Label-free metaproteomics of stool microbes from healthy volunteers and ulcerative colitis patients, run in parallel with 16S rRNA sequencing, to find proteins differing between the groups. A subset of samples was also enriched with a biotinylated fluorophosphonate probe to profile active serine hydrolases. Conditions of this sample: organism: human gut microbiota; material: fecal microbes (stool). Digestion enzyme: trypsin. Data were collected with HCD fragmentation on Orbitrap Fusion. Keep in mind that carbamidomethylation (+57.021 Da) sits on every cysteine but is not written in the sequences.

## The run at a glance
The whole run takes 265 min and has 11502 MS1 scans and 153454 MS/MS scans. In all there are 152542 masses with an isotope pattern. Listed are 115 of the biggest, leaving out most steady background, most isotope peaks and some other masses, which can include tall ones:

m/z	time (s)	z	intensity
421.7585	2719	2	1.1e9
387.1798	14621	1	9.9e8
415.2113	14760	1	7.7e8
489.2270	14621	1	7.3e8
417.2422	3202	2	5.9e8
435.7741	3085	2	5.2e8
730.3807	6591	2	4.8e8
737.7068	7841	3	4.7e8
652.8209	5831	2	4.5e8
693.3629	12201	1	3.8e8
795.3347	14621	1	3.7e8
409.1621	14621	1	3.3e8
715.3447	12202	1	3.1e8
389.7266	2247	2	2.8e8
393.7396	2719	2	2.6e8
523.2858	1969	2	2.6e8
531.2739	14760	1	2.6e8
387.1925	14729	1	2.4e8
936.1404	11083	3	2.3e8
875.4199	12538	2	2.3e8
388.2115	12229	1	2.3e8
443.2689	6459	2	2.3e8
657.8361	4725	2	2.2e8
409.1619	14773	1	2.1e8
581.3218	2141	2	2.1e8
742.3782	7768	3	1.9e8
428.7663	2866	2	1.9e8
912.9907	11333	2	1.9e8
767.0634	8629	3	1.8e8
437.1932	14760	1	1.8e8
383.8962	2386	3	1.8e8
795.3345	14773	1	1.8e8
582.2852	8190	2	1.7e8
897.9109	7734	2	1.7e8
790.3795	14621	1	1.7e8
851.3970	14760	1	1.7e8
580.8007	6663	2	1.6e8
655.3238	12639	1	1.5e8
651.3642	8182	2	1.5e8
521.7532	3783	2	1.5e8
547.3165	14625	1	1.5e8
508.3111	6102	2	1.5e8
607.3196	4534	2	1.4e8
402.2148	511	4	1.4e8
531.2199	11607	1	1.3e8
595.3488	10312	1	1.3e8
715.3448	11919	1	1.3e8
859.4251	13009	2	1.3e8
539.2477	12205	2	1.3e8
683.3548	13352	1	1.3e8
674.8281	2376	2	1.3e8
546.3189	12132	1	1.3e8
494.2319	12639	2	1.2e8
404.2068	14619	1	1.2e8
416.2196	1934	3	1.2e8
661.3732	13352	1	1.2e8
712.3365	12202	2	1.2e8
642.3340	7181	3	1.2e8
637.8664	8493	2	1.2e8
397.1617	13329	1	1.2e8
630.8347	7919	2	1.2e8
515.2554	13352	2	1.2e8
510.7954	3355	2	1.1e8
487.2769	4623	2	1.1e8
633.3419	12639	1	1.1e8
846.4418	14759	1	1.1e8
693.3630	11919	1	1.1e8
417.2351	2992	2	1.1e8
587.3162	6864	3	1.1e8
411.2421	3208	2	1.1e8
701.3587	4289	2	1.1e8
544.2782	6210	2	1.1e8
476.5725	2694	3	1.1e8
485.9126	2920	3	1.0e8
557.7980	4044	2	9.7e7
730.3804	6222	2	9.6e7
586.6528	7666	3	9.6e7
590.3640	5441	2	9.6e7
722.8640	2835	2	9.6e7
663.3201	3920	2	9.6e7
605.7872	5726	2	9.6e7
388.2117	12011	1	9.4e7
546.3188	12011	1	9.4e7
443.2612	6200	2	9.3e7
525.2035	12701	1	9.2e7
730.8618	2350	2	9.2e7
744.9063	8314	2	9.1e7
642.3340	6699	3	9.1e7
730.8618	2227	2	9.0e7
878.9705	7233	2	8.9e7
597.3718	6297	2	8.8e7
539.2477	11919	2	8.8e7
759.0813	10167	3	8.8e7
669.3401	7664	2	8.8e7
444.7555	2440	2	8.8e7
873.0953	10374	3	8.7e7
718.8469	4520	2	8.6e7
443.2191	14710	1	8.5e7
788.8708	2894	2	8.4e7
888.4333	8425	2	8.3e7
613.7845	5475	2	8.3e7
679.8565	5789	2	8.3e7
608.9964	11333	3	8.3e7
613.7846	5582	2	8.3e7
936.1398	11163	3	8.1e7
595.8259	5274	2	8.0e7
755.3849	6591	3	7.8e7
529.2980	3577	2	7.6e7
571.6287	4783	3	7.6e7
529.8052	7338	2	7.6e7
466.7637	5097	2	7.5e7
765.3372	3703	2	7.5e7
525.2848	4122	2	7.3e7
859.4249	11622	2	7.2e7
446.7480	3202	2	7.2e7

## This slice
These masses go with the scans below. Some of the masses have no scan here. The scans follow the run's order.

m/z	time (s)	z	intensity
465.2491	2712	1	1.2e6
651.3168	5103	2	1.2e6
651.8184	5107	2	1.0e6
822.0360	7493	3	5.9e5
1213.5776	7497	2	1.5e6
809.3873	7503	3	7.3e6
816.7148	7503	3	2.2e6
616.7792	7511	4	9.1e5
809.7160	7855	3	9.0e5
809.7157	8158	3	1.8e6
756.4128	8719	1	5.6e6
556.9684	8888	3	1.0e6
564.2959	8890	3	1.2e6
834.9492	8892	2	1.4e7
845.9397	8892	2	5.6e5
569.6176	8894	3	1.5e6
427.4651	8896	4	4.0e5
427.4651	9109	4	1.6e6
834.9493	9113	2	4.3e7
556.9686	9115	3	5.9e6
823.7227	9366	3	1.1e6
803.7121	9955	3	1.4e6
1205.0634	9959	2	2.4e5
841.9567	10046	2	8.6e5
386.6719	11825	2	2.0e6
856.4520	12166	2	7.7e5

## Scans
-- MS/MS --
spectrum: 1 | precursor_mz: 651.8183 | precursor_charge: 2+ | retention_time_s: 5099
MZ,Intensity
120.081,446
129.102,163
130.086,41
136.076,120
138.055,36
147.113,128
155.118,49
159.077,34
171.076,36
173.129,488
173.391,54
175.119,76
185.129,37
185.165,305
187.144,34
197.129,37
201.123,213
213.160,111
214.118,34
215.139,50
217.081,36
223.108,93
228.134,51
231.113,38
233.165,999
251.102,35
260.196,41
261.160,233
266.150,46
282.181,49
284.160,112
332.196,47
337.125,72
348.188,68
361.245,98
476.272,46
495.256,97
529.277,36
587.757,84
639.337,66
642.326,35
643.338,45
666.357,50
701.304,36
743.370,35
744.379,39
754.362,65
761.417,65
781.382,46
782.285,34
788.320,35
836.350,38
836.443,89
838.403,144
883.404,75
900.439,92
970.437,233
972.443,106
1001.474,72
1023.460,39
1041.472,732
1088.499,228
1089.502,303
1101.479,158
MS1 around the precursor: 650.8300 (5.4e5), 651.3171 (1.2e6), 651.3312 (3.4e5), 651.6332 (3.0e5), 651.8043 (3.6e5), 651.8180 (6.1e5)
Top hit: FIASEDYDTLK via the M+1 peak
Match probability: 99%
Lower-ranked matches: none
Peaks accounted for: F immonium = 120.08 | y(1)-H2O = 129.10 | y(1)-NH3 = 130.09 | Y immonium = 136.08 | y(1) = 147.11 | AS internal = 159.08 | IA internal = 185.13 | TL-CO internal = 187.14 | TL-H2O internal = 197.13 | TL internal = 215.14 | SE internal = 217.08 | a(2) = 233.17 | y(2) = 260.20 | b(2) = 261.16 | b(3) = 332.20 | y(3) = 361.25 | y(4) = 476.27 | y(5) = 639.34 | y(6) = 754.36 | y(7) = 883.40 | y(8) = 970.44 | y(9)-H2O = 1023.46 | y(9) = 1041.47

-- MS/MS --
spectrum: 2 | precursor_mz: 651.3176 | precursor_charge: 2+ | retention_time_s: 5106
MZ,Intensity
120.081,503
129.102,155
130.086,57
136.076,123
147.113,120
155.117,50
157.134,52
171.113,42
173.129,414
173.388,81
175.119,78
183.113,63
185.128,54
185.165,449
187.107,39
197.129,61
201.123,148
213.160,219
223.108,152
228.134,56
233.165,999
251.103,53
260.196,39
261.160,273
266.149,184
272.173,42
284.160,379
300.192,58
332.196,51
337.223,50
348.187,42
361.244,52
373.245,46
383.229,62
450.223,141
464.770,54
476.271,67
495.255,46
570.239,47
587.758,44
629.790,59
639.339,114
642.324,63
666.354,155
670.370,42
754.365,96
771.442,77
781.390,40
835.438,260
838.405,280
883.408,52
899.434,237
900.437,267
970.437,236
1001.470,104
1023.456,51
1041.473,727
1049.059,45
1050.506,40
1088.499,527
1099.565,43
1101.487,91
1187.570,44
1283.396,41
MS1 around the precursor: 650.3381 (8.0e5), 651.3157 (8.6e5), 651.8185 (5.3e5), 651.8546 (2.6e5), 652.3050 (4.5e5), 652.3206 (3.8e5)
Top hit: FIASEDYDTLK
Match probability: 99%
Lower-ranked matches: none
Peaks accounted for: F immonium = 120.08 | y(1)-H2O = 129.10 | y(1)-NH3 = 130.09 | Y immonium = 136.08 | y(1) = 147.11 | a(2) = 233.17 | y(2) = 260.20 | b(2) = 261.16 | b(3) = 332.20 | y(3) = 361.24 | y(4) = 476.27 | y(5) = 639.34 | y(6) = 754.37 | y(7) = 883.41 | y(8) = 970.44 | y(9)-H2O = 1023.46 | y(9) = 1041.47

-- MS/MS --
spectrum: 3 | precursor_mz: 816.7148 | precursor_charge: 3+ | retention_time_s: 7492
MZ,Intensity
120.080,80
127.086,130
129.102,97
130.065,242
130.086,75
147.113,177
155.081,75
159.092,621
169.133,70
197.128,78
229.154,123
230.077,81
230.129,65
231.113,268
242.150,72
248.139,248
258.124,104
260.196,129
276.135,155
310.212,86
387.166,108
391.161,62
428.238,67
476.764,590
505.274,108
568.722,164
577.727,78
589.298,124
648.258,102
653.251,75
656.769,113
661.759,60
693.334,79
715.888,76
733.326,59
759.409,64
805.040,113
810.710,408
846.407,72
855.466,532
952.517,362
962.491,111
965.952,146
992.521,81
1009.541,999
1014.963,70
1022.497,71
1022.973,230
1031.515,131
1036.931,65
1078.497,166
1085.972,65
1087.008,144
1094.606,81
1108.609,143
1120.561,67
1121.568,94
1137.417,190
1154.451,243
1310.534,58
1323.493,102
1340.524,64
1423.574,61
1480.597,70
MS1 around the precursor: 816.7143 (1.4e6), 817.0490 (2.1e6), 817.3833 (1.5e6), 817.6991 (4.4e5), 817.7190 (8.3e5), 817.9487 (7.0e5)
Top hit: QFQNGNDVNDWVGPPNNNGVIK + a sodium ion in place of a proton (+21.982 Da) (site open)
Match probability: 40%
Lower-ranked matches: none of these (prob. 60%)
Peaks accounted for: F immonium = 120.08 | GP-CO internal = 127.09 | y(1)-H2O = 129.10 | y(1)-NH3 = 130.09 | y(1) = 147.11 | GP internal = 155.08 | W immonium = 159.09 | ND internal = 230.08 | a(2) = 248.14 | b(2)-H2O = 258.12 | y(2) = 260.20 | b(2) = 276.14 | b(3)-NH3 = 387.17 | y(8)^2 = 428.24 | y(9)^2 = 476.76 | y(10)^2 = 505.27 | precursor-H2O^3 = 810.71 | y(8) = 855.47 | y(9) = 952.52 | y(18)^2 = 965.95 | y(10)-NH3 = 992.52 | y(10) = 1009.54 | y(19)^2 = 1022.97 | y(20)-NH3^2 = 1078.50 | y(20)^2 = 1087.01 | y(11) = 1108.61 | b(10)-NH3 = 1137.42 | b(10) = 1154.45 | b(11)-NH3 = 1323.49 | b(11) = 1340.52

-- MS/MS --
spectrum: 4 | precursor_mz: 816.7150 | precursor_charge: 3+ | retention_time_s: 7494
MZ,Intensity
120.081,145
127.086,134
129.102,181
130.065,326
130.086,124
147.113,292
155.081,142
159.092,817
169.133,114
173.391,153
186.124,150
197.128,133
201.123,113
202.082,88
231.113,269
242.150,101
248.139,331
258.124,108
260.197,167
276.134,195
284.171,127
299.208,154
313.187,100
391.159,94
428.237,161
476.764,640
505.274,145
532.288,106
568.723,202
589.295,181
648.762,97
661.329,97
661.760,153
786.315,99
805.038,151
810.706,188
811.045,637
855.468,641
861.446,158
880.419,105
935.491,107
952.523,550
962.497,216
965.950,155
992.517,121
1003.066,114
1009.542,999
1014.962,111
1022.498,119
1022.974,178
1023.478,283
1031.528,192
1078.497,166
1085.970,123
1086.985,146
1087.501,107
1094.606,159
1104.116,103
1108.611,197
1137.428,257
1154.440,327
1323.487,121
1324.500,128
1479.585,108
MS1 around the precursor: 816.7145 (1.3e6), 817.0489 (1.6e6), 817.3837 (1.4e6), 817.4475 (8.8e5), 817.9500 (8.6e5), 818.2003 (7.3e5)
Top hit: QFQNGNDVNDWVGPPNNNGVIK plus a sodium ion in place of a proton (+21.982 Da), site not determined
Match probability: 90%
Lower-ranked matches: none
Peaks accounted for: F immonium = 120.08 | GP-CO internal = 127.09 | y(1)-H2O = 129.10 | y(1)-NH3 = 130.09 | y(1) = 147.11 | GP internal = 155.08 | W immonium = 159.09 | a(2) = 248.14 | b(2)-H2O = 258.12 | y(2) = 260.20 | b(2) = 276.13 | y(8)^2 = 428.24 | y(9)^2 = 476.76 | y(10)^2 = 505.27 | precursor-H2O^3 = 810.71 | precursor-NH3^3 = 811.05 | y(8) = 855.47 | y(16)^2 = 880.42 | y(9)-NH3 = 935.49 | y(9) = 952.52 | y(18)^2 = 965.95 | y(10)-NH3 = 992.52 | y(10) = 1009.54 | y(19)^2 = 1022.97 | y(19)^2 iso1 = 1023.48 | y(20)-NH3^2 = 1078.50 | y(11) = 1108.61 | b(10)-NH3 = 1137.43 | b(10) = 1154.44 | b(11)-NH3 = 1323.49 | b(11)-NH3 iso1 = 1324.50 | b(13)-NH3 = 1479.59

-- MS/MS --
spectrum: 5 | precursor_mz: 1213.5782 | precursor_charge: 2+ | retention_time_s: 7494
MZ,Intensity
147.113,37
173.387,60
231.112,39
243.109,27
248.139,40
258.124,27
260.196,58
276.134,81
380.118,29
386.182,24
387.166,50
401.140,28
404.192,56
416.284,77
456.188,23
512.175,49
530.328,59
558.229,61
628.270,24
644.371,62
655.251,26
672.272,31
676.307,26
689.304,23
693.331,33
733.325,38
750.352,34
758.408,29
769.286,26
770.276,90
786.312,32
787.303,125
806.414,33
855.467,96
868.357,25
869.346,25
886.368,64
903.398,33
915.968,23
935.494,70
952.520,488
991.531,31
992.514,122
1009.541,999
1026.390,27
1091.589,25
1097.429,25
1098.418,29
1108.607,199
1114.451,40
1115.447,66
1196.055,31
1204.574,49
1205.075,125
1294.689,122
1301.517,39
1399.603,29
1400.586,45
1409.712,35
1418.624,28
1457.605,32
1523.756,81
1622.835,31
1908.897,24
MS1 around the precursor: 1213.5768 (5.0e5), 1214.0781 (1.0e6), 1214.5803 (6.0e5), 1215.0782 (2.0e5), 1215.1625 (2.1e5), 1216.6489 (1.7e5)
Against scan 4, the neutral mass is about 21.98 Da lighter. Recurring here: that scan's b(2), y(1), y(2), y(8), y(9), y(10) and y(11).
Top hit: QFQNGNDVNDWVGPPNNNGVIK
Match probability: 99%
Lower-ranked matches: none
Peaks accounted for: y(1) = 147.11 | QN internal = 243.11 | a(2) = 248.14 | b(2)-H2O = 258.12 | y(2) = 260.20 | b(2) = 276.13 | b(3)-H2O = 386.18 | b(3)-NH3 = 387.17 | NGND internal = 401.14 | b(3) = 404.19 | y(4) = 416.28 | y(5) = 530.33 | b(5)-NH3 = 558.23 | y(6) = 644.37 | b(6)-NH3 = 672.27 | b(6) = 689.30 | y(7) = 758.41 | b(7)-H2O = 786.31 | b(7)-NH3 = 787.30 | y(8) = 855.47 | b(8)-NH3 = 886.37 | b(8) = 903.40 | y(9)-NH3 = 935.49 | y(9) = 952.52 | y(10)-NH3 = 992.51 | y(10) = 1009.54 | y(11)-NH3 = 1091.59 | y(11) = 1108.61 | b(10)-H2O = 1114.45 | b(10)-NH3 = 1115.45 | precursor-H2O^2 = 1204.57 | precursor-H2O^2 iso1 = 1205.08 | y(12) = 1294.69 | b(11)-NH3 = 1301.52 | b(12)-H2O = 1399.60 | b(12)-NH3 = 1400.59 | y(13) = 1409.71 | b(13)-NH3 = 1457.61 | y(14) = 1523.76 | y(15) = 1622.84

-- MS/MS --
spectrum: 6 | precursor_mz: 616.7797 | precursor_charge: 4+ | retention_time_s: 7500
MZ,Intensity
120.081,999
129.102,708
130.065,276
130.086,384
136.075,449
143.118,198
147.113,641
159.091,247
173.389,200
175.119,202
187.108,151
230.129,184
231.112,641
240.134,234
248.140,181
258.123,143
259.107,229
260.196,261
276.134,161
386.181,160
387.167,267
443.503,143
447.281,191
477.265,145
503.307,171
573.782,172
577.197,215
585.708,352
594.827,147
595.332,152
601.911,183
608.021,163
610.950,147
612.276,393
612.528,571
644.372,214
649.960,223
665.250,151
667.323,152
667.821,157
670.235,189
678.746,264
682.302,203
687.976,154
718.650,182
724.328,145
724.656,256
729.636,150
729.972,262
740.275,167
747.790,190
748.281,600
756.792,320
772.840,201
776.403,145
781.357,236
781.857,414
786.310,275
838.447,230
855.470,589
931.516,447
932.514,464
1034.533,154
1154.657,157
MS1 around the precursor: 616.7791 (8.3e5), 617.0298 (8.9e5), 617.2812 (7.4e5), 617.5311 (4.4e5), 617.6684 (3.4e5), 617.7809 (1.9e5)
Top hit: QFQNGNDVNDWVGPPNNNGVIK + a calcium ion in place of two protons (+37.947 Da) (site open)
Match probability: 40%
Lower-ranked matches: none of these (prob. 60%)
Peaks accounted for: F immonium = 120.08 | y(1)-H2O = 129.10 | y(1)-NH3 = 130.09 | y(1) = 147.11 | W immonium = 159.09 | a(2) = 248.14 | b(2)-H2O = 258.12 | b(2)-NH3 = 259.11 | y(2) = 260.20 | b(2) = 276.13 | b(3)-H2O = 386.18 | b(3)-NH3 = 387.17 | precursor-H2O^4 = 612.28 | precursor-NH3^4 = 612.53 | y(6) = 644.37 | y(13)^2 = 724.33 | y(14)-NH3^2 = 772.84 | y(14)^2 = 781.36 | y(14)^2 iso1 = 781.86 | b(7)-H2O = 786.31 | y(8)-NH3 = 838.45 | y(8) = 855.47

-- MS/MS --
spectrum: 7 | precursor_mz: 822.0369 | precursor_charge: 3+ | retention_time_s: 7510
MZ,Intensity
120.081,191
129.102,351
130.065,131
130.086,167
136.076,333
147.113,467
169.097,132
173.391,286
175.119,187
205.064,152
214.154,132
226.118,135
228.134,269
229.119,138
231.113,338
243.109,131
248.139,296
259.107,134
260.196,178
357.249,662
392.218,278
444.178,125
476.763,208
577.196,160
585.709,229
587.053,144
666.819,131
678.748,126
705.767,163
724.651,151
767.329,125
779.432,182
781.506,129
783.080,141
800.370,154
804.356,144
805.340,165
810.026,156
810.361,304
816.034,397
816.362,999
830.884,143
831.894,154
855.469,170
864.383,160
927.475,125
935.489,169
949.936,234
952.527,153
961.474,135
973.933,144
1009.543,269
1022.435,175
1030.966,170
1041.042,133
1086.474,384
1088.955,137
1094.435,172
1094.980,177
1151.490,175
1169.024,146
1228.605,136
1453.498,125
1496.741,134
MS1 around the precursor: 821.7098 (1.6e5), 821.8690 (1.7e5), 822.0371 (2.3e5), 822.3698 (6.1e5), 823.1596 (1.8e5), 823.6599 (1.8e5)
Top hit: QFQNGNDVNDWVGPPNNNGVIK with a calcium ion in place of two protons (+37.947 Da) (unlocalised)
Match probability: 40%
Lower-ranked matches: none of these (prob. 60%)
Peaks accounted for: F immonium = 120.08 | y(1)-H2O = 129.10 | y(1)-NH3 = 130.09 | y(1) = 147.11 | a(2) = 248.14 | b(2)-NH3 = 259.11 | y(2) = 260.20 | y(9)^2 = 476.76 | precursor-H2O^3 = 816.03 | precursor-NH3^3 = 816.36 | y(15)^2 = 830.88 | y(8) = 855.47 | y(9)-NH3 = 935.49 | y(9) = 952.53 | y(18)^2 = 973.93 | y(10) = 1009.54 | y(19)-NH3^2 = 1022.44 | y(19)^2 = 1030.97 | y(20)-NH3^2 = 1086.47 | y(20)^2 = 1094.98

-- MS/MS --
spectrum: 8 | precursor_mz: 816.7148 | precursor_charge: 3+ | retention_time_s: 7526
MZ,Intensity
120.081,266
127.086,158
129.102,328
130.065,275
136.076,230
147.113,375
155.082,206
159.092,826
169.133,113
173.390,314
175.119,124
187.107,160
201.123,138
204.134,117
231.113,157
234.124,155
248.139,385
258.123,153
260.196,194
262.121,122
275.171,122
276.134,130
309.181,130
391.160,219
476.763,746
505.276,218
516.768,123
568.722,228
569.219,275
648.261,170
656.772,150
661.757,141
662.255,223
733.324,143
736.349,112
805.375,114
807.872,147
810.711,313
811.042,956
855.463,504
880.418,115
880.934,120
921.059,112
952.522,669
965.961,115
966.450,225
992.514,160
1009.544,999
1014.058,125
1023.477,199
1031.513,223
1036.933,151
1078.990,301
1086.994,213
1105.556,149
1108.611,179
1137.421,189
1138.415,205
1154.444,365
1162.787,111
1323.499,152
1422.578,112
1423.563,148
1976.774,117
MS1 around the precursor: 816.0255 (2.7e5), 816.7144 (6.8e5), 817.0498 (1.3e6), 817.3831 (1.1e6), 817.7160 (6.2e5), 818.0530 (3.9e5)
Top hit: QFQNGNDVNDWVGPPNNNGVIK + a sodium ion in place of a proton (+21.982 Da) (site open)
Match probability: 40%
Lower-ranked matches: none of these (prob. 60%)
Peaks accounted for: F immonium = 120.08 | GP-CO internal = 127.09 | y(1)-H2O = 129.10 | y(1) = 147.11 | GP internal = 155.08 | W immonium = 159.09 | a(2) = 248.14 | b(2)-H2O = 258.12 | y(2) = 260.20 | b(2) = 276.13 | y(9)^2 = 476.76 | y(10)^2 = 505.28 | precursor-H2O^3 = 810.71 | precursor-NH3^3 = 811.04 | y(8) = 855.46 | y(16)^2 = 880.42 | y(9) = 952.52 | y(18)^2 = 965.96 | y(10)-NH3 = 992.51 | y(10) = 1009.54 | y(20)^2 = 1086.99 | y(11) = 1108.61 | b(10)-NH3 = 1137.42 | b(10)-NH3 iso1 = 1138.42 | b(10) = 1154.44 | b(11)-NH3 = 1323.50 | b(12)-NH3 = 1422.58

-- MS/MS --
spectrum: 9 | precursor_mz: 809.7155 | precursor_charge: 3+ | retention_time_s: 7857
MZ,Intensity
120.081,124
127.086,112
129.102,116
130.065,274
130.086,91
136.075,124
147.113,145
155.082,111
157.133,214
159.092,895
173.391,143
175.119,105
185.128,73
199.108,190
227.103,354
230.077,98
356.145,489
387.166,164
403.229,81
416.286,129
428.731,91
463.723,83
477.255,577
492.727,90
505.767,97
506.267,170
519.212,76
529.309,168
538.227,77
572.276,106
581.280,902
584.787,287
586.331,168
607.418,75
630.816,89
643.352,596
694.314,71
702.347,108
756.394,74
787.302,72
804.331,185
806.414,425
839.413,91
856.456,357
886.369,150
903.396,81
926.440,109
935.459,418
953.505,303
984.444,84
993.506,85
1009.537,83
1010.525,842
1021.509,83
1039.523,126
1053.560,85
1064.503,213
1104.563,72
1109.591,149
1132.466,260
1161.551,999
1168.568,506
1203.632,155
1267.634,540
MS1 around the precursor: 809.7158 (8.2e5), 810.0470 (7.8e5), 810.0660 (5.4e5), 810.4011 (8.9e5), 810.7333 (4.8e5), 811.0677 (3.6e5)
Relative to scan 5, the neutral mass is about 0.98 Da heavier. Recurring here: that scan's b(8), y(1) and y(4). Shifted by that mass: that scan's y(8) to 856.46, y(9) to 953.51, y(10) to 1010.53, y(11) to 1109.59.
Top hit: QFQNGNDVNDWVGPPNNN[Deamidated]GVIK
Match probability: 70%
Lower-ranked matches: QFQNGNDVNDWVGPPNN[Deamidated]NGVIK (prob. 10%); QFQNGNDVNDWVGPPN[Deamidated]NNGVIK (prob. 5%)
Peaks accounted for (top candidate): F immonium = 120.08 | y(1)-H2O = 129.10 | y(1)-NH3 = 130.09 | y(1) = 147.11 | W immonium = 159.09 | b(3)-NH3 = 387.17 | y(4) = 416.29 | y(8)^2 = 428.73 | y(9)^2 = 477.26 | y(10)^2 = 505.77 | PPNNN[Deamidated] internal = 538.23 | b(7)-NH3 = 787.30 | b(7) = 804.33 | y(8) = 856.46 | b(8)-NH3 = 886.37 | b(8) = 903.40 | y(9) = 953.51 | y(10)-NH3 = 993.51 | y(10) = 1010.53 | y(11) = 1109.59 | b(10) = 1132.47

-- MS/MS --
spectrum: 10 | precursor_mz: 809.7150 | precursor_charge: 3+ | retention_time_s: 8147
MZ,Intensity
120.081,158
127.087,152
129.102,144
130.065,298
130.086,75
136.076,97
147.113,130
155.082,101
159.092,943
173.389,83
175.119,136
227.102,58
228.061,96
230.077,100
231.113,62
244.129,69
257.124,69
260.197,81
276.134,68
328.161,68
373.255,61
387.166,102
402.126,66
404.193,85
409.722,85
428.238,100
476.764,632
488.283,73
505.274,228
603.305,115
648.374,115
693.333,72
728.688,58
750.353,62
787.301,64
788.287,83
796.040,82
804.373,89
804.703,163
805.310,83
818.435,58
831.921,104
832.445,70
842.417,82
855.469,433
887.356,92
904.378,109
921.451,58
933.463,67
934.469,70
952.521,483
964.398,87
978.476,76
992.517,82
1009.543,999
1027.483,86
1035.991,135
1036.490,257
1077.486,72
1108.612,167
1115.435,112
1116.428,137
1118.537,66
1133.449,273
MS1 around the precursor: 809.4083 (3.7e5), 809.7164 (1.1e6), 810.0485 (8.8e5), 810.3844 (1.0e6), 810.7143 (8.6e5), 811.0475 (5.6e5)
Relative to scan 5, the neutral mass is about 0.98 Da heavier. Recurring here: scan 5's b(2), b(3), y(1), y(2), y(8), y(9), y(10) and y(11). Moved by the same mass: that scan's b(8) to 904.38.
Top hit: QFQN[Deamidated]GNDVNDWVGPPNNNGVIK
Match probability: 80%
Lower-ranked matches: QFQNGN[Deamidated]DVNDWVGPPNNNGVIK (prob. 15%)
Peaks accounted for (top candidate): F immonium = 120.08 | GP-CO internal = 127.09 | y(1)-H2O = 129.10 | y(1)-NH3 = 130.09 | y(1) = 147.11 | GP internal = 155.08 | W immonium = 159.09 | ND internal = 230.08 | y(2) = 260.20 | b(2) = 276.13 | b(3)-NH3 = 387.17 | N[Deamidated]GND internal = 402.13 | b(3) = 404.19 | y(8)^2 = 428.24 | y(9)^2 = 476.76 | y(10)^2 = 505.27 | b(7)-H2O = 787.30 | b(7)-NH3 = 788.29 | b(7) = 805.31 | y(8) = 855.47 | b(8)-NH3 = 887.36 | b(8) = 904.38 | y(9) = 952.52 | y(10)-NH3 = 992.52 | y(10) = 1009.54 | y(11) = 1108.61 | b(10)-H2O = 1115.44 | b(10)-NH3 = 1116.43 | b(10) = 1133.45

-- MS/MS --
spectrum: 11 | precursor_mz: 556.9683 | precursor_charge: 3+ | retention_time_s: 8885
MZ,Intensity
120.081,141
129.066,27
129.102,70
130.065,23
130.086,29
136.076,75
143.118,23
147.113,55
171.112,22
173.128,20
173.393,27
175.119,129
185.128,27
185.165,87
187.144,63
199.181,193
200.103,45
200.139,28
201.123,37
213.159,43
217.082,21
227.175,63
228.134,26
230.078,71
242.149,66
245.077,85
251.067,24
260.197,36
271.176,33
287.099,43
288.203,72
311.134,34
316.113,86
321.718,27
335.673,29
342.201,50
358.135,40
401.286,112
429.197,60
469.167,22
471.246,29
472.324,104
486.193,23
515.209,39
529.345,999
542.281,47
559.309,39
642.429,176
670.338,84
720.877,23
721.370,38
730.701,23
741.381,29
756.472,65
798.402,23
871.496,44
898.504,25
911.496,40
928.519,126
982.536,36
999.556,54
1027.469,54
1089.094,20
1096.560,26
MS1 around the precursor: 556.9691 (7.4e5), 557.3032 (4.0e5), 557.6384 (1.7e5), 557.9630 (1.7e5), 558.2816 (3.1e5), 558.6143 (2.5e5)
Top hit: LLDEAQAGDNIGALLR
Match probability: 99%
Lower-ranked matches: none
Peaks accounted for: AG internal = 129.07 | IG-CO internal = 143.12 | IG internal = 171.11 | y(1) = 175.12 | AL internal = 185.13 | a(2) = 199.18 | AQ internal = 200.10 | NI-CO internal = 200.14 | DE-CO internal = 217.08 | b(2) = 227.18 | NI internal = 228.13 | DN internal = 230.08 | IGA internal = 242.15 | DE internal = 245.08 | y(2)-NH3 = 271.18 | GDN internal = 287.10 | y(2) = 288.20 | DEA internal = 316.11 | y(6)^2 = 321.72 | b(3) = 342.20 | AGDN internal = 358.14 | y(3) = 401.29 | LDEA internal = 429.20 | b(4) = 471.25 | y(4) = 472.32 | y(5) = 529.35 | b(5) = 542.28 | y(6) = 642.43 | b(6) = 670.34 | b(7) = 741.38 | y(7) = 756.47 | b(8) = 798.40 | y(8) = 871.50 | y(9)-NH3 = 911.50 | y(9) = 928.52 | y(10)-NH3 = 982.54 | y(10) = 999.56 | b(10) = 1027.47

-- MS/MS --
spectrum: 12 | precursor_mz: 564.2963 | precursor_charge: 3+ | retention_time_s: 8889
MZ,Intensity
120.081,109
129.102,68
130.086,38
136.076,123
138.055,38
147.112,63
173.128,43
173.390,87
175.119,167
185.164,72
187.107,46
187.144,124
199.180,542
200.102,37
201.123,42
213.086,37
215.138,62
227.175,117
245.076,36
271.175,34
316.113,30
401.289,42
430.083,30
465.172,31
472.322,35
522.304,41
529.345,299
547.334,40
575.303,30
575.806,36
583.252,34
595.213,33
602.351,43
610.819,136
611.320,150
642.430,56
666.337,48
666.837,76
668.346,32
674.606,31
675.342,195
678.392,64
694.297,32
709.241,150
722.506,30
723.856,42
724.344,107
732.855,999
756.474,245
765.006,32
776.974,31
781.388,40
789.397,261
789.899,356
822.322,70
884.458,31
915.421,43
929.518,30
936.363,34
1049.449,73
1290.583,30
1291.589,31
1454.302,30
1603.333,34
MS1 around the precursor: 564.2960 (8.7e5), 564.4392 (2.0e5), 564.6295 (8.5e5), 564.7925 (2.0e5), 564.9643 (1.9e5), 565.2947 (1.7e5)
Compared with scan 11, the neutral mass is about 21.98 Da heavier. The peaks in common include that scan's b(2), y(1), y(3), y(4), y(5), y(6) and y(7). Moved by the same mass: that scan's b(10) to 1049.45.
Top hit: LLDEAQAGDNIGALLR + a sodium ion in place of a proton (+21.982 Da) (site open)
Match probability: 90%
Lower-ranked matches: none
Peaks accounted for: y(1) = 175.12 | a(2) = 199.18 | AQ internal = 200.10 | b(2) = 227.18 | DE internal = 245.08 | y(2)-NH3 = 271.18 | DEA internal = 316.11 | y(3) = 401.29 | y(4) = 472.32 | y(5) = 529.35 | y(11)^2 = 575.30 | y(11)^2 iso1 = 575.81 | y(12)^2 = 610.82 | y(12)^2 iso1 = 611.32 | y(6) = 642.43 | y(13)-H2O^2 = 666.34 | y(13)-H2O^2 iso1 = 666.84 | y(13)^2 = 675.34 | y(14)-H2O^2 = 723.86 | b(7)-NH3 = 724.34 | y(14)^2 = 732.86 | y(7) = 756.47 | y(15)^2 = 789.40 | y(15)^2 iso1 = 789.90 | b(10) = 1049.45 | b(13) = 1290.58 | b(13) iso1 = 1291.59

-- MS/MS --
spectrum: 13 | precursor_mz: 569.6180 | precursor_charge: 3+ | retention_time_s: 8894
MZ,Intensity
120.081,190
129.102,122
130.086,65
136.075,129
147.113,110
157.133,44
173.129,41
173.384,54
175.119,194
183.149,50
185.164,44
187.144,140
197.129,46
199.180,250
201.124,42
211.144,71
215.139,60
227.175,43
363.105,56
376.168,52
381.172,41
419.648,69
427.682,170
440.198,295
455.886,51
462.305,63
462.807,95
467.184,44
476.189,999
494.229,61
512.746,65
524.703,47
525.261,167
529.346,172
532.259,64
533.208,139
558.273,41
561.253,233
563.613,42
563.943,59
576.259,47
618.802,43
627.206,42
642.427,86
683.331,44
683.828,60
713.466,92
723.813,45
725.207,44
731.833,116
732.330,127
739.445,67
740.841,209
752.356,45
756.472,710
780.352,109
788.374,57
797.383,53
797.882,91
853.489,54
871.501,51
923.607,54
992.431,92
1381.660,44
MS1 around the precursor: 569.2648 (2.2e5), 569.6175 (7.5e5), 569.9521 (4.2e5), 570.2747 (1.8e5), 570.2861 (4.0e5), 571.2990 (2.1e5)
Relative to scan 11, the neutral mass is about 37.95 Da heavier. The peaks in common include that scan's b(2), y(1), y(5), y(6), y(7) and y(8).
Top hit: LLDEAQAGDNIGALLR and a calcium ion in place of two protons (+37.947 Da), position not fixed by the fragments
Match probability: 90%
Lower-ranked matches: none
Peaks accounted for: y(1) = 175.12 | a(2) = 199.18 | b(2) = 227.18 | y(13)^3 = 455.89 | y(14)^3 = 494.23 | y(5) = 529.35 | precursor-H2O^3 = 563.61 | precursor-NH3^3 = 563.94 | y(6) = 642.43 | y(13)^2 = 683.33 | y(13)^2 iso1 = 683.83 | y(14)-H2O^2 = 731.83 | y(14)-NH3^2 = 732.33 | y(7)-NH3 = 739.45 | y(14)^2 = 740.84 | y(7) = 756.47 | y(15)-H2O^2 = 788.37 | y(15)^2 = 797.38 | y(15)^2 iso1 = 797.88 | y(8)-H2O = 853.49 | y(8) = 871.50

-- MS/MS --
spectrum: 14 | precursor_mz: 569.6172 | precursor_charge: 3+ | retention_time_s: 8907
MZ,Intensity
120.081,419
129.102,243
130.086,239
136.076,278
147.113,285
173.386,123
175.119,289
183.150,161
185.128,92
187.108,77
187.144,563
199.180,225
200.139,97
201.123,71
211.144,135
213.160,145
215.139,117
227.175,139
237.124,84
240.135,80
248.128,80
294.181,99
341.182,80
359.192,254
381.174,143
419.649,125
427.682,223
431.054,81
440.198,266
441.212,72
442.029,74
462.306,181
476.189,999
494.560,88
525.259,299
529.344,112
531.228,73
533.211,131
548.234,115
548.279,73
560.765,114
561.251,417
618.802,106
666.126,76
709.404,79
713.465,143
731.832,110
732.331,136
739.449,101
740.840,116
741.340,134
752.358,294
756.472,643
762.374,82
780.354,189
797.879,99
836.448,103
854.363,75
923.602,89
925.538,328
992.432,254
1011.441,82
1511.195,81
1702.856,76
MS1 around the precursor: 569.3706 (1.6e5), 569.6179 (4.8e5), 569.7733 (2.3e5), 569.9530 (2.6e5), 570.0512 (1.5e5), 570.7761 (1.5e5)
Top hit: LLDEAQAGDNIGALLR plus a calcium ion in place of two protons (+37.947 Da), site not determined
Match probability: 40%
Lower-ranked matches: none of these (prob. 60%)
Peaks accounted for: y(1) = 175.12 | a(2) = 199.18 | b(2) = 227.18 | y(5) = 529.34 | y(12)^2 = 618.80 | y(14)-H2O^2 = 731.83 | y(14)-NH3^2 = 732.33 | y(7)-NH3 = 739.45 | y(14)^2 = 740.84 | y(14)^2 iso1 = 741.34 | y(7) = 756.47

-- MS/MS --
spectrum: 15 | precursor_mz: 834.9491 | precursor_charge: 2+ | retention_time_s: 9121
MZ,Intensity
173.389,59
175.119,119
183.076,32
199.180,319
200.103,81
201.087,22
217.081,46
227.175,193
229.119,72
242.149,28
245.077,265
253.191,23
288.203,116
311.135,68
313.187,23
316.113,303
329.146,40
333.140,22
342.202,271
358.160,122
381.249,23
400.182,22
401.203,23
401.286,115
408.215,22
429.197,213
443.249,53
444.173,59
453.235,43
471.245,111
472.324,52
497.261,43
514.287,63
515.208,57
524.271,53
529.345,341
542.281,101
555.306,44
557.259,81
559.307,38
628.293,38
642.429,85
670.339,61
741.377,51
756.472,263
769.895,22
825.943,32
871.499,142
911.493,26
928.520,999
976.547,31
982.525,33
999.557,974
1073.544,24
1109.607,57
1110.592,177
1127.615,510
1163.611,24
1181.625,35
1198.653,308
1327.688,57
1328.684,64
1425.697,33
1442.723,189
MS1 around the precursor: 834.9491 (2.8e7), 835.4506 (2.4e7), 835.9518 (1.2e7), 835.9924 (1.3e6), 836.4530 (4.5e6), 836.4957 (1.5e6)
Same neutral mass as scan 11, at another charge, but 4 min later. Recurring here: scan 11's y(3), y(4), y(5), y(6), y(7), y(8), y(9) and y(10).
Top hit: LLDEAQAGDNIGALLR
Match probability: 99%
Lower-ranked matches: none
Peaks accounted for: y(1) = 175.12 | EA-H2O internal = 183.08 | a(2) = 199.18 | AQ internal = 200.10 | EA internal = 201.09 | DE-CO internal = 217.08 | b(2) = 227.18 | LD internal = 229.12 | IGA internal = 242.15 | DE internal = 245.08 | y(2) = 288.20 | EAQ-H2O internal = 311.14 | DEA internal = 316.11 | EAQ internal = 329.15 | b(3) = 342.20 | LDE internal = 358.16 | EAQA internal = 400.18 | y(3) = 401.29 | LDEA internal = 429.20 | a(4) = 443.25 | DEAQ internal = 444.17 | b(4)-H2O = 453.24 | b(4) = 471.25 | y(4) = 472.32 | a(5) = 514.29 | b(5)-H2O = 524.27 | y(5) = 529.35 | b(5) = 542.28 | y(11)-H2O^2 = 555.31 | y(6) = 642.43 | b(6) = 670.34 | b(7) = 741.38 | y(7) = 756.47 | y(15)-NH3^2 = 769.90 | precursor-H2O^2 = 825.94 | y(8) = 871.50 | y(9)-NH3 = 911.49 | y(9) = 928.52 | y(10)-NH3 = 982.53 | y(10) = 999.56 | y(11)-H2O = 1109.61 | y(11)-NH3 = 1110.59 | y(11) = 1127.62 | y(12)-NH3 = 1181.63 | y(12) = 1198.65 | y(13) = 1327.69 | y(13) iso1 = 1328.68 | y(14)-NH3 = 1425.70 | y(14) = 1442.72

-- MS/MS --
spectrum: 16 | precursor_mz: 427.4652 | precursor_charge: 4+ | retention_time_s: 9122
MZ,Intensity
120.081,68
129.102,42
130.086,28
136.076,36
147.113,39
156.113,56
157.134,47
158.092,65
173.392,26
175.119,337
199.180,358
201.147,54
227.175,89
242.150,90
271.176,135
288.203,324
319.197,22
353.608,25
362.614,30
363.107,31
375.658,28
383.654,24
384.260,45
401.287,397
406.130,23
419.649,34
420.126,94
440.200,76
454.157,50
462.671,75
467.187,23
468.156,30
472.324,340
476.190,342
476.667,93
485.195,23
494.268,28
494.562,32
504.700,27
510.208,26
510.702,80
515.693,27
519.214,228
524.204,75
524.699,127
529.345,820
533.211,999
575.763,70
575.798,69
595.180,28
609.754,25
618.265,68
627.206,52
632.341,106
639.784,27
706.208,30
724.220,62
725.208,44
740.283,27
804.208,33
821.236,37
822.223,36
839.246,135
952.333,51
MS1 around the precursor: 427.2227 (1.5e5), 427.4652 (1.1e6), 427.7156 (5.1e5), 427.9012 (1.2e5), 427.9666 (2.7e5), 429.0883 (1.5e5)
Top hit: LLDEAQAGDNIGALLR with a calcium ion in place of two protons (+37.947 Da); the site is not settled
Match probability: 40%
Lower-ranked matches: none of these (prob. 60%)
Peaks accounted for: y(1)-NH3 = 158.09 | y(1) = 175.12 | a(2) = 199.18 | y(3)^2 = 201.15 | b(2) = 227.18 | IGA internal = 242.15 | y(2)-NH3 = 271.18 | y(2) = 288.20 | y(3)-NH3 = 384.26 | y(3) = 401.29 | y(4) = 472.32 | y(5) = 529.35

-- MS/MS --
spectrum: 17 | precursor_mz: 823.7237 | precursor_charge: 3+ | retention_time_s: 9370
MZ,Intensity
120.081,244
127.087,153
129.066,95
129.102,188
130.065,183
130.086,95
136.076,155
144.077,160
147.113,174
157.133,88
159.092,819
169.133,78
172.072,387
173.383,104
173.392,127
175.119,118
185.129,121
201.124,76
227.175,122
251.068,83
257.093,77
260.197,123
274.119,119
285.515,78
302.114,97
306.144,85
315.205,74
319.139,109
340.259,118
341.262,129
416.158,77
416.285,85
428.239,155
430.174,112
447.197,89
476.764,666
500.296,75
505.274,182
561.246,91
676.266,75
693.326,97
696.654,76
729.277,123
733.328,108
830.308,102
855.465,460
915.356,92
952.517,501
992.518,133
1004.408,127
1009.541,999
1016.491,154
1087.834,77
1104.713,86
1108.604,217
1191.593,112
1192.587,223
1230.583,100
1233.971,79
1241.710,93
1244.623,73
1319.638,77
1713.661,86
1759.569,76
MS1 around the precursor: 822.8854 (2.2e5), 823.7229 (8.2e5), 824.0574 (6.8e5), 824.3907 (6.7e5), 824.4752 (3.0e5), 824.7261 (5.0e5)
Against scan 5, the neutral mass is about 43.01 Da heavier. Recurring here: that scan's y(1), y(2), y(4), y(8), y(9), y(10) and y(11). Moved by the same mass: that scan's b(2) to 319.14, b(3) to 447.20.
Top hit: [Carbamyl]-QFQNGNDVNDWVGPPNNNGVIK
Match probability: 85%
Lower-ranked matches: none of these (prob. 15%)
Peaks accounted for: F immonium = 120.08 | y(1)-H2O = 129.10 | y(1)-NH3 = 130.09 | a(1) = 144.08 | y(1) = 147.11 | W immonium = 159.09 | b(1) = 172.07 | y(2) = 260.20 | b(2)-NH3 = 302.11 | b(2) = 319.14 | NDW internal = 416.16 | y(4) = 416.29 | y(8)^2 = 428.24 | b(3)-NH3 = 430.17 | b(3) = 447.20 | y(9)^2 = 476.76 | y(10)^2 = 505.27 | b(4) = 561.25 | b(7)-NH3 = 830.31 | y(8) = 855.47 | y(9) = 952.52 | y(10)-NH3 = 992.52 | y(10) = 1009.54 | y(11) = 1108.60

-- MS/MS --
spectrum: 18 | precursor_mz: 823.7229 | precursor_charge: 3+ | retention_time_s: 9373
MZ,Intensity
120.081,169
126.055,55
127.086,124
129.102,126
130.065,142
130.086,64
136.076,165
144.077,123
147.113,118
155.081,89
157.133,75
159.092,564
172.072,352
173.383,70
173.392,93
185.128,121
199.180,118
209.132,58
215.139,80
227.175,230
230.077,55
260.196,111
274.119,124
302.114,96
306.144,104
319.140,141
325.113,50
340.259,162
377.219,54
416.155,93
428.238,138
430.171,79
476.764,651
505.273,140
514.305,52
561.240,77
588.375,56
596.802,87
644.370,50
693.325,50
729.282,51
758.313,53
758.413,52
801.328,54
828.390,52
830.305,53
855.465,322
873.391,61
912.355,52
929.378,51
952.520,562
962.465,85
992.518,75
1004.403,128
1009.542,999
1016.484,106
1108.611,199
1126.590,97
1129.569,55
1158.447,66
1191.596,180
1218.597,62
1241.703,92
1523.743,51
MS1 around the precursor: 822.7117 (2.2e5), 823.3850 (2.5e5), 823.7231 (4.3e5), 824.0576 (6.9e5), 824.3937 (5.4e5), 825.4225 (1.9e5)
Same precursor as scan 17 and at about the same time. The peaks in common include scan 17's y(2), y(8), y(8)^2, y(9), y(9)^2, y(10), y(10)^2 and y(11).
Top hit: [Carbamyl]-QFQNGNDVNDWVGPPNNNGVIK
Match probability: 80%
Lower-ranked matches: none of these (prob. 20%)
Peaks accounted for: F immonium = 120.08 | GP-CO internal = 127.09 | y(1)-H2O = 129.10 | y(1)-NH3 = 130.09 | a(1) = 144.08 | y(1) = 147.11 | GP internal = 155.08 | W immonium = 159.09 | b(1) = 172.07 | ND internal = 230.08 | y(2) = 260.20 | b(2)-NH3 = 302.11 | b(2) = 319.14 | NDW internal = 416.16 | y(8)^2 = 428.24 | b(3)-NH3 = 430.17 | y(9)^2 = 476.76 | y(10)^2 = 505.27 | b(4) = 561.24 | y(6) = 644.37 | y(7) = 758.41 | b(7)-NH3 = 830.31 | y(8) = 855.47 | b(8)-NH3 = 929.38 | y(9) = 952.52 | y(10)-NH3 = 992.52 | y(10) = 1009.54 | y(11) = 1108.61 | b(10)-NH3 = 1158.45 | y(14) = 1523.74

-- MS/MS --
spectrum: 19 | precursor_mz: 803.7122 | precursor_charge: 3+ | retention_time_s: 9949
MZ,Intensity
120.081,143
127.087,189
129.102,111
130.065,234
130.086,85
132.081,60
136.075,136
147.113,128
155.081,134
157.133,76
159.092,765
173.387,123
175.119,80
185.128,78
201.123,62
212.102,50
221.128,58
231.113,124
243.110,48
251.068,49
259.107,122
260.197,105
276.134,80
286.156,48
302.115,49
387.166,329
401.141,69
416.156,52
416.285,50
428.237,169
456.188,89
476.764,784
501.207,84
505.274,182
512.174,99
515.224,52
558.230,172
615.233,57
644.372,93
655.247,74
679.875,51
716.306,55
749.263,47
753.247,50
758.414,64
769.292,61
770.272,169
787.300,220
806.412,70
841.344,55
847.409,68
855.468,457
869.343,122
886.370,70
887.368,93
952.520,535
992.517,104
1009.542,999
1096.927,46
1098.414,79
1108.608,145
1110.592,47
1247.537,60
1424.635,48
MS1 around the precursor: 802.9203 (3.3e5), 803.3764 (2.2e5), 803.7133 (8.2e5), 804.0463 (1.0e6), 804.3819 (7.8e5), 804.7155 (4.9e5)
Relative to scan 5, the neutral mass is about 17.03 Da lighter. Recurring here: scan 5's y(2), y(4), y(6), y(7), y(8), y(9), y(10) and y(11). Moved by the same mass: scan 5's b(2) to 259.11, b(3) to 387.17, b(8) to 886.37.
Top hit: [Gln->pyro-Glu]-QFQNGNDVNDWVGPPNNNGVIK
Match probability: 99%
Lower-ranked matches: none
Peaks accounted for: F immonium = 120.08 | GP-CO internal = 127.09 | y(1)-H2O = 129.10 | y(1)-NH3 = 130.09 | y(1) = 147.11 | GP internal = 155.08 | W immonium = 159.09 | PN internal = 212.10 | a(2) = 231.11 | QN internal = 243.11 | b(2) = 259.11 | y(2) = 260.20 | FQ internal = 276.13 | WV internal = 286.16 | DW internal = 302.12 | b(3) = 387.17 | NGND internal = 401.14 | NDW internal = 416.16 | y(4) = 416.29 | y(8)^2 = 428.24 | y(9)^2 = 476.76 | b(4) = 501.21 | y(10)^2 = 505.27 | VNDW internal = 515.22 | b(5) = 558.23 | y(6) = 644.37 | b(6)-NH3 = 655.25 | y(7) = 758.41 | b(7)-H2O = 769.29 | b(7)-NH3 = 770.27 | b(7) = 787.30 | y(8) = 855.47 | b(8)-NH3 = 869.34 | b(8) = 886.37 | y(9) = 952.52 | y(10)-NH3 = 992.52 | y(10) = 1009.54 | b(10)-NH3 = 1098.41 | y(11) = 1108.61

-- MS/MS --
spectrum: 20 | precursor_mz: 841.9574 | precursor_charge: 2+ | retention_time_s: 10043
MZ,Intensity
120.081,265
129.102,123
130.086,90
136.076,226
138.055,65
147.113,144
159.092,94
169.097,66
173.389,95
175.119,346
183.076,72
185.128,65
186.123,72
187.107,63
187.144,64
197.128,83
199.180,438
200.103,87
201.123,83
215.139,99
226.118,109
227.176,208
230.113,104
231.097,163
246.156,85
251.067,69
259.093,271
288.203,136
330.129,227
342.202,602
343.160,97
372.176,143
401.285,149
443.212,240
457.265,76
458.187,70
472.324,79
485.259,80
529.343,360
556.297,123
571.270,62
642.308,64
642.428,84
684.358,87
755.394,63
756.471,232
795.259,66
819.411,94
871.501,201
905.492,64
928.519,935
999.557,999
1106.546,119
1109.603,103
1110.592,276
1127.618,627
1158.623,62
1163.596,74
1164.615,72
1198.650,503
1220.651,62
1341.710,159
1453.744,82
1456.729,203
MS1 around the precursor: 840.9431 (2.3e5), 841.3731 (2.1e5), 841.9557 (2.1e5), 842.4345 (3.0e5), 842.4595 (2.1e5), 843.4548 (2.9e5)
Relative to scan 15, the neutral mass is about 14.02 Da heavier. The peaks in common include that scan's y(5), y(6), y(7), y(8), y(9), y(10), y(11) and y(12). Shifted by that mass: scan 15's b(4) to 485.26, b(5) to 556.30, b(6) to 684.36, b(7) to 755.39, y(13) to 1341.71.
Top hit: LLDE[Methyl]AQAGDNIGALLR
Match probability: 90%
Lower-ranked matches: none
Peaks accounted for: y(1) = 175.12 | AL internal = 185.13 | a(2) = 199.18 | AQ internal = 200.10 | b(2) = 227.18 | DE[Methyl]-CO internal = 231.10 | DE[Methyl] internal = 259.09 | y(2) = 288.20 | DE[Methyl]A internal = 330.13 | b(3) = 342.20 | E[Methyl]AQ internal = 343.16 | LDE[Methyl] internal = 372.18 | y(3) = 401.29 | LDE[Methyl]A internal = 443.21 | a(4) = 457.27 | DE[Methyl]AQ internal = 458.19 | y(4) = 472.32 | b(4) = 485.26 | y(5) = 529.34 | b(5) = 556.30 | y(6) = 642.43 | b(6) = 684.36 | b(7) = 755.39 | y(7) = 756.47 | y(8) = 871.50 | y(9) = 928.52 | y(10) = 999.56 | y(11)-H2O = 1109.60 | y(11)-NH3 = 1110.59 | y(11) = 1127.62 | y(12) = 1198.65 | y(13) = 1341.71 | y(14) = 1456.73

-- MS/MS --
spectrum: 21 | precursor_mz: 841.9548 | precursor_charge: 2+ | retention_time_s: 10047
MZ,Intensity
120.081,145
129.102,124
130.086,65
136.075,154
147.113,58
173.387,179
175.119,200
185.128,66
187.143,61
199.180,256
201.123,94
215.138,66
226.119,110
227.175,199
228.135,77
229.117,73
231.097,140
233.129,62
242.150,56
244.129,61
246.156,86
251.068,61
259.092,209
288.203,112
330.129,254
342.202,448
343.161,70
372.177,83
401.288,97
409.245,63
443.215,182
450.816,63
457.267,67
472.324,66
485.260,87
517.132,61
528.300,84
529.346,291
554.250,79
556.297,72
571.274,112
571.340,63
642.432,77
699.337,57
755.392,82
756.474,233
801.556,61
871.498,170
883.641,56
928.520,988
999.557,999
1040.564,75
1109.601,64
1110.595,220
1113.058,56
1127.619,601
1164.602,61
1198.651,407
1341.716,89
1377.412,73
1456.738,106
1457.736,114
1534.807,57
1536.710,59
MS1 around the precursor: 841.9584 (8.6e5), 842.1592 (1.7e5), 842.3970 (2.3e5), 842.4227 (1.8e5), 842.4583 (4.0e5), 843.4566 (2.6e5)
The same precursor as scan 20 and at about the same time. Recurring here: scan 20's y(7), y(8), y(9), y(10), y(11), y(12), y(13) and y(14).
Top hit: LLDE[Methyl]AQAGDNIGALLR
Match probability: 90%
Lower-ranked matches: none
Peaks accounted for: y(1) = 175.12 | AL internal = 185.13 | a(2) = 199.18 | LD-CO internal = 201.12 | b(2) = 227.18 | NI internal = 228.14 | LD internal = 229.12 | DE[Methyl]-CO internal = 231.10 | IGA internal = 242.15 | DE[Methyl] internal = 259.09 | y(2) = 288.20 | DE[Methyl]A internal = 330.13 | b(3) = 342.20 | E[Methyl]AQ internal = 343.16 | LDE[Methyl] internal = 372.18 | y(3) = 401.29 | LDE[Methyl]A internal = 443.22 | a(4) = 457.27 | y(4) = 472.32 | b(4) = 485.26 | a(5) = 528.30 | y(5) = 529.35 | b(5) = 556.30 | y(6) = 642.43 | b(7) = 755.39 | y(7) = 756.47 | y(8) = 871.50 | y(9) = 928.52 | y(10) = 999.56 | y(11)-H2O = 1109.60 | y(11)-NH3 = 1110.60 | y(11) = 1127.62 | y(12) = 1198.65 | y(13) = 1341.72 | y(14) = 1456.74 | y(14) iso1 = 1457.74

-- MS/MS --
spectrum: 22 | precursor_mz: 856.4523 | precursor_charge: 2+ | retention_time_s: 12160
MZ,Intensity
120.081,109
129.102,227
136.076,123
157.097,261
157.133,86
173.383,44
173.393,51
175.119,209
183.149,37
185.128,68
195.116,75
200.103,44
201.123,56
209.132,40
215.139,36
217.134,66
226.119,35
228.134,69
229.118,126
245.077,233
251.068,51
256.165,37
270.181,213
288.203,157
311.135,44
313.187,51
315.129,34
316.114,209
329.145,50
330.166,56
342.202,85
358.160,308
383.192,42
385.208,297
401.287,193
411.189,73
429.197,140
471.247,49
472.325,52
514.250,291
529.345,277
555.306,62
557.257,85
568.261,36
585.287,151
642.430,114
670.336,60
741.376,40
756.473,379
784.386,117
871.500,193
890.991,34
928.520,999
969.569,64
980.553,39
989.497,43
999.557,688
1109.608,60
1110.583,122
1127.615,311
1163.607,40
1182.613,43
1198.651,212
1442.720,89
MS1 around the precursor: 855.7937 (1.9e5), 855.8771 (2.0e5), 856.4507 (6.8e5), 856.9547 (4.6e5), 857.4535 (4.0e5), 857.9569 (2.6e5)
Against scan 15, this peptide measures about 43.01 Da heavier. Recurring here: scan 15's y(6), y(7), y(8), y(9), y(10), y(11), y(12) and y(14). Shifted by that mass: that scan's b(2) to 270.18, b(3) to 385.21, b(4) to 514.25, b(5) to 585.29, b(7) to 784.39.
Top hit: [Carbamyl]-LLDEAQAGDNIGALLR
Match probability: 85%
Lower-ranked matches: none of these (prob. 15%)
Peaks accounted for: a(1) = 129.10 | b(1) = 157.10 | AL-CO internal = 157.13 | y(1) = 175.12 | AL internal = 185.13 | AQ internal = 200.10 | LD-CO internal = 201.12 | NI internal = 228.13 | LD internal = 229.12 | DE internal = 245.08 | b(2) = 270.18 | y(2) = 288.20 | EAQ-H2O internal = 311.14 | DEA internal = 316.11 | EAQ internal = 329.15 | LDE internal = 358.16 | b(3) = 385.21 | y(3) = 401.29 | LDEA internal = 429.20 | y(4) = 472.33 | b(4) = 514.25 | y(5) = 529.35 | y(11)-H2O^2 = 555.31 | b(5) = 585.29 | y(6) = 642.43 | y(7) = 756.47 | b(7) = 784.39 | y(8) = 871.50 | y(9) = 928.52 | y(10) = 999.56 | y(11)-H2O = 1109.61 | y(11)-NH3 = 1110.58 | y(11) = 1127.62 | y(12) = 1198.65 | y(14) = 1442.72

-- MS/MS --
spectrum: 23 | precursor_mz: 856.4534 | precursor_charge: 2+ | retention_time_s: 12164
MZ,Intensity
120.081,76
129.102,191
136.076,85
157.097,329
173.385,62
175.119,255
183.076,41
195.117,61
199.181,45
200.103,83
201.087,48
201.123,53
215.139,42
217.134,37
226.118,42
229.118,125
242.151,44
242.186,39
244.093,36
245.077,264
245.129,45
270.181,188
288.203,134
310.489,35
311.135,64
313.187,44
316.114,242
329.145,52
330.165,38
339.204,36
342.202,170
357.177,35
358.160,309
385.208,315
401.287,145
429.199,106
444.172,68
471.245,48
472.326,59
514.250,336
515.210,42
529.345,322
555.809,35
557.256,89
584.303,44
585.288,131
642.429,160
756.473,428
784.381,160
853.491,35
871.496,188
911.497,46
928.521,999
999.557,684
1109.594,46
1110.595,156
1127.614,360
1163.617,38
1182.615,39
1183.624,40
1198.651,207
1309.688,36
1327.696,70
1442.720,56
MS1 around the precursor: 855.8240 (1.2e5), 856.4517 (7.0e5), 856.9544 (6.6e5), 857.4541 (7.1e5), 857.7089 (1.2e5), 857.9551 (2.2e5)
Same precursor as scan 22 and at about the same time. The peaks in common include scan 22's y(6), y(7), y(8), y(9), y(10), y(11), y(12) and y(14).
Top hit: [Carbamyl]-LLDEAQAGDNIGALLR
Match probability: 90%
Lower-ranked matches: none
Peaks accounted for: a(1) = 129.10 | b(1) = 157.10 | y(1) = 175.12 | EA-H2O internal = 183.08 | AQ internal = 200.10 | EA internal = 201.09 | LD-CO internal = 201.12 | LD internal = 229.12 | IGA internal = 242.15 | a(2) = 242.19 | AGD internal = 244.09 | DE internal = 245.08 | b(2) = 270.18 | y(2) = 288.20 | EAQ-H2O internal = 311.14 | DEA internal = 316.11 | EAQ internal = 329.15 | LDE internal = 358.16 | b(3) = 385.21 | y(3) = 401.29 | LDEA internal = 429.20 | DEAQ internal = 444.17 | y(4) = 472.33 | b(4) = 514.25 | y(5) = 529.35 | b(5) = 585.29 | y(6) = 642.43 | y(7) = 756.47 | b(7) = 784.38 | y(8)-H2O = 853.49 | y(8) = 871.50 | y(9)-NH3 = 911.50 | y(9) = 928.52 | y(10) = 999.56 | y(11)-NH3 = 1110.60 | y(11) = 1127.61 | y(12) = 1198.65 | y(13)-H2O = 1309.69 | y(13) = 1327.70 | y(14) = 1442.72

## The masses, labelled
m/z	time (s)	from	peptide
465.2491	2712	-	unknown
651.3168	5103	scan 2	FIASEDYDTLK
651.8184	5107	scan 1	FIASEDYDTLK via the M+1 peak
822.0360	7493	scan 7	QFQNGNDVNDWVGPPNNNGVIK, carrying a calcium ion in place of two protons (+37.947 Da) at an undetermined site (only a guess)
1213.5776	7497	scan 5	QFQNGNDVNDWVGPPNNNGVIK
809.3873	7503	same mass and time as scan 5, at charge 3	QFQNGNDVNDWVGPPNNNGVIK
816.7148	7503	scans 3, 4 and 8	QFQNGNDVNDWVGPPNNNGVIK plus a sodium ion in place of a proton (+21.982 Da), site not determined
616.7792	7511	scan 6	QFQNGNDVNDWVGPPNNNGVIK with a calcium ion in place of two protons (+37.947 Da) (unlocalised) (only a guess)
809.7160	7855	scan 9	QFQNGNDVNDWVGPPNNN[Deamidated]GVIK (site uncertain)
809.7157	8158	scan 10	QFQN[Deamidated]GNDVNDWVGPPNNNGVIK (site uncertain)
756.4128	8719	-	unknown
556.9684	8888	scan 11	LLDEAQAGDNIGALLR
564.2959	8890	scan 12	LLDEAQAGDNIGALLR and a sodium ion in place of a proton (+21.982 Da), position not fixed by the fragments
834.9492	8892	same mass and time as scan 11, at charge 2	LLDEAQAGDNIGALLR
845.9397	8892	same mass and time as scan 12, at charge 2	LLDEAQAGDNIGALLR + a sodium ion in place of a proton (+21.982 Da) (site open)
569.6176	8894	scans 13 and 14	LLDEAQAGDNIGALLR, carrying a calcium ion in place of two protons (+37.947 Da) at an undetermined site
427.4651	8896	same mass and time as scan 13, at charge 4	LLDEAQAGDNIGALLR + a calcium ion in place of two protons (+37.947 Da) (site open)
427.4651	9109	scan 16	LLDEAQAGDNIGALLR plus a calcium ion in place of two protons (+37.947 Da), site not determined (only a guess)
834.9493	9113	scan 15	LLDEAQAGDNIGALLR
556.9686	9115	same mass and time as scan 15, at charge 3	LLDEAQAGDNIGALLR
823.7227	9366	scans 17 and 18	[Carbamyl]-QFQNGNDVNDWVGPPNNNGVIK
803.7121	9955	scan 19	[Gln->pyro-Glu]-QFQNGNDVNDWVGPPNNNGVIK
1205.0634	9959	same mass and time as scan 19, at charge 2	[Gln->pyro-Glu]-QFQNGNDVNDWVGPPNNNGVIK
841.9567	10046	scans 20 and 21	LLDE[Methyl]AQAGDNIGALLR
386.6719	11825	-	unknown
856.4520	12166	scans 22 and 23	[Carbamyl]-LLDEAQAGDNIGALLR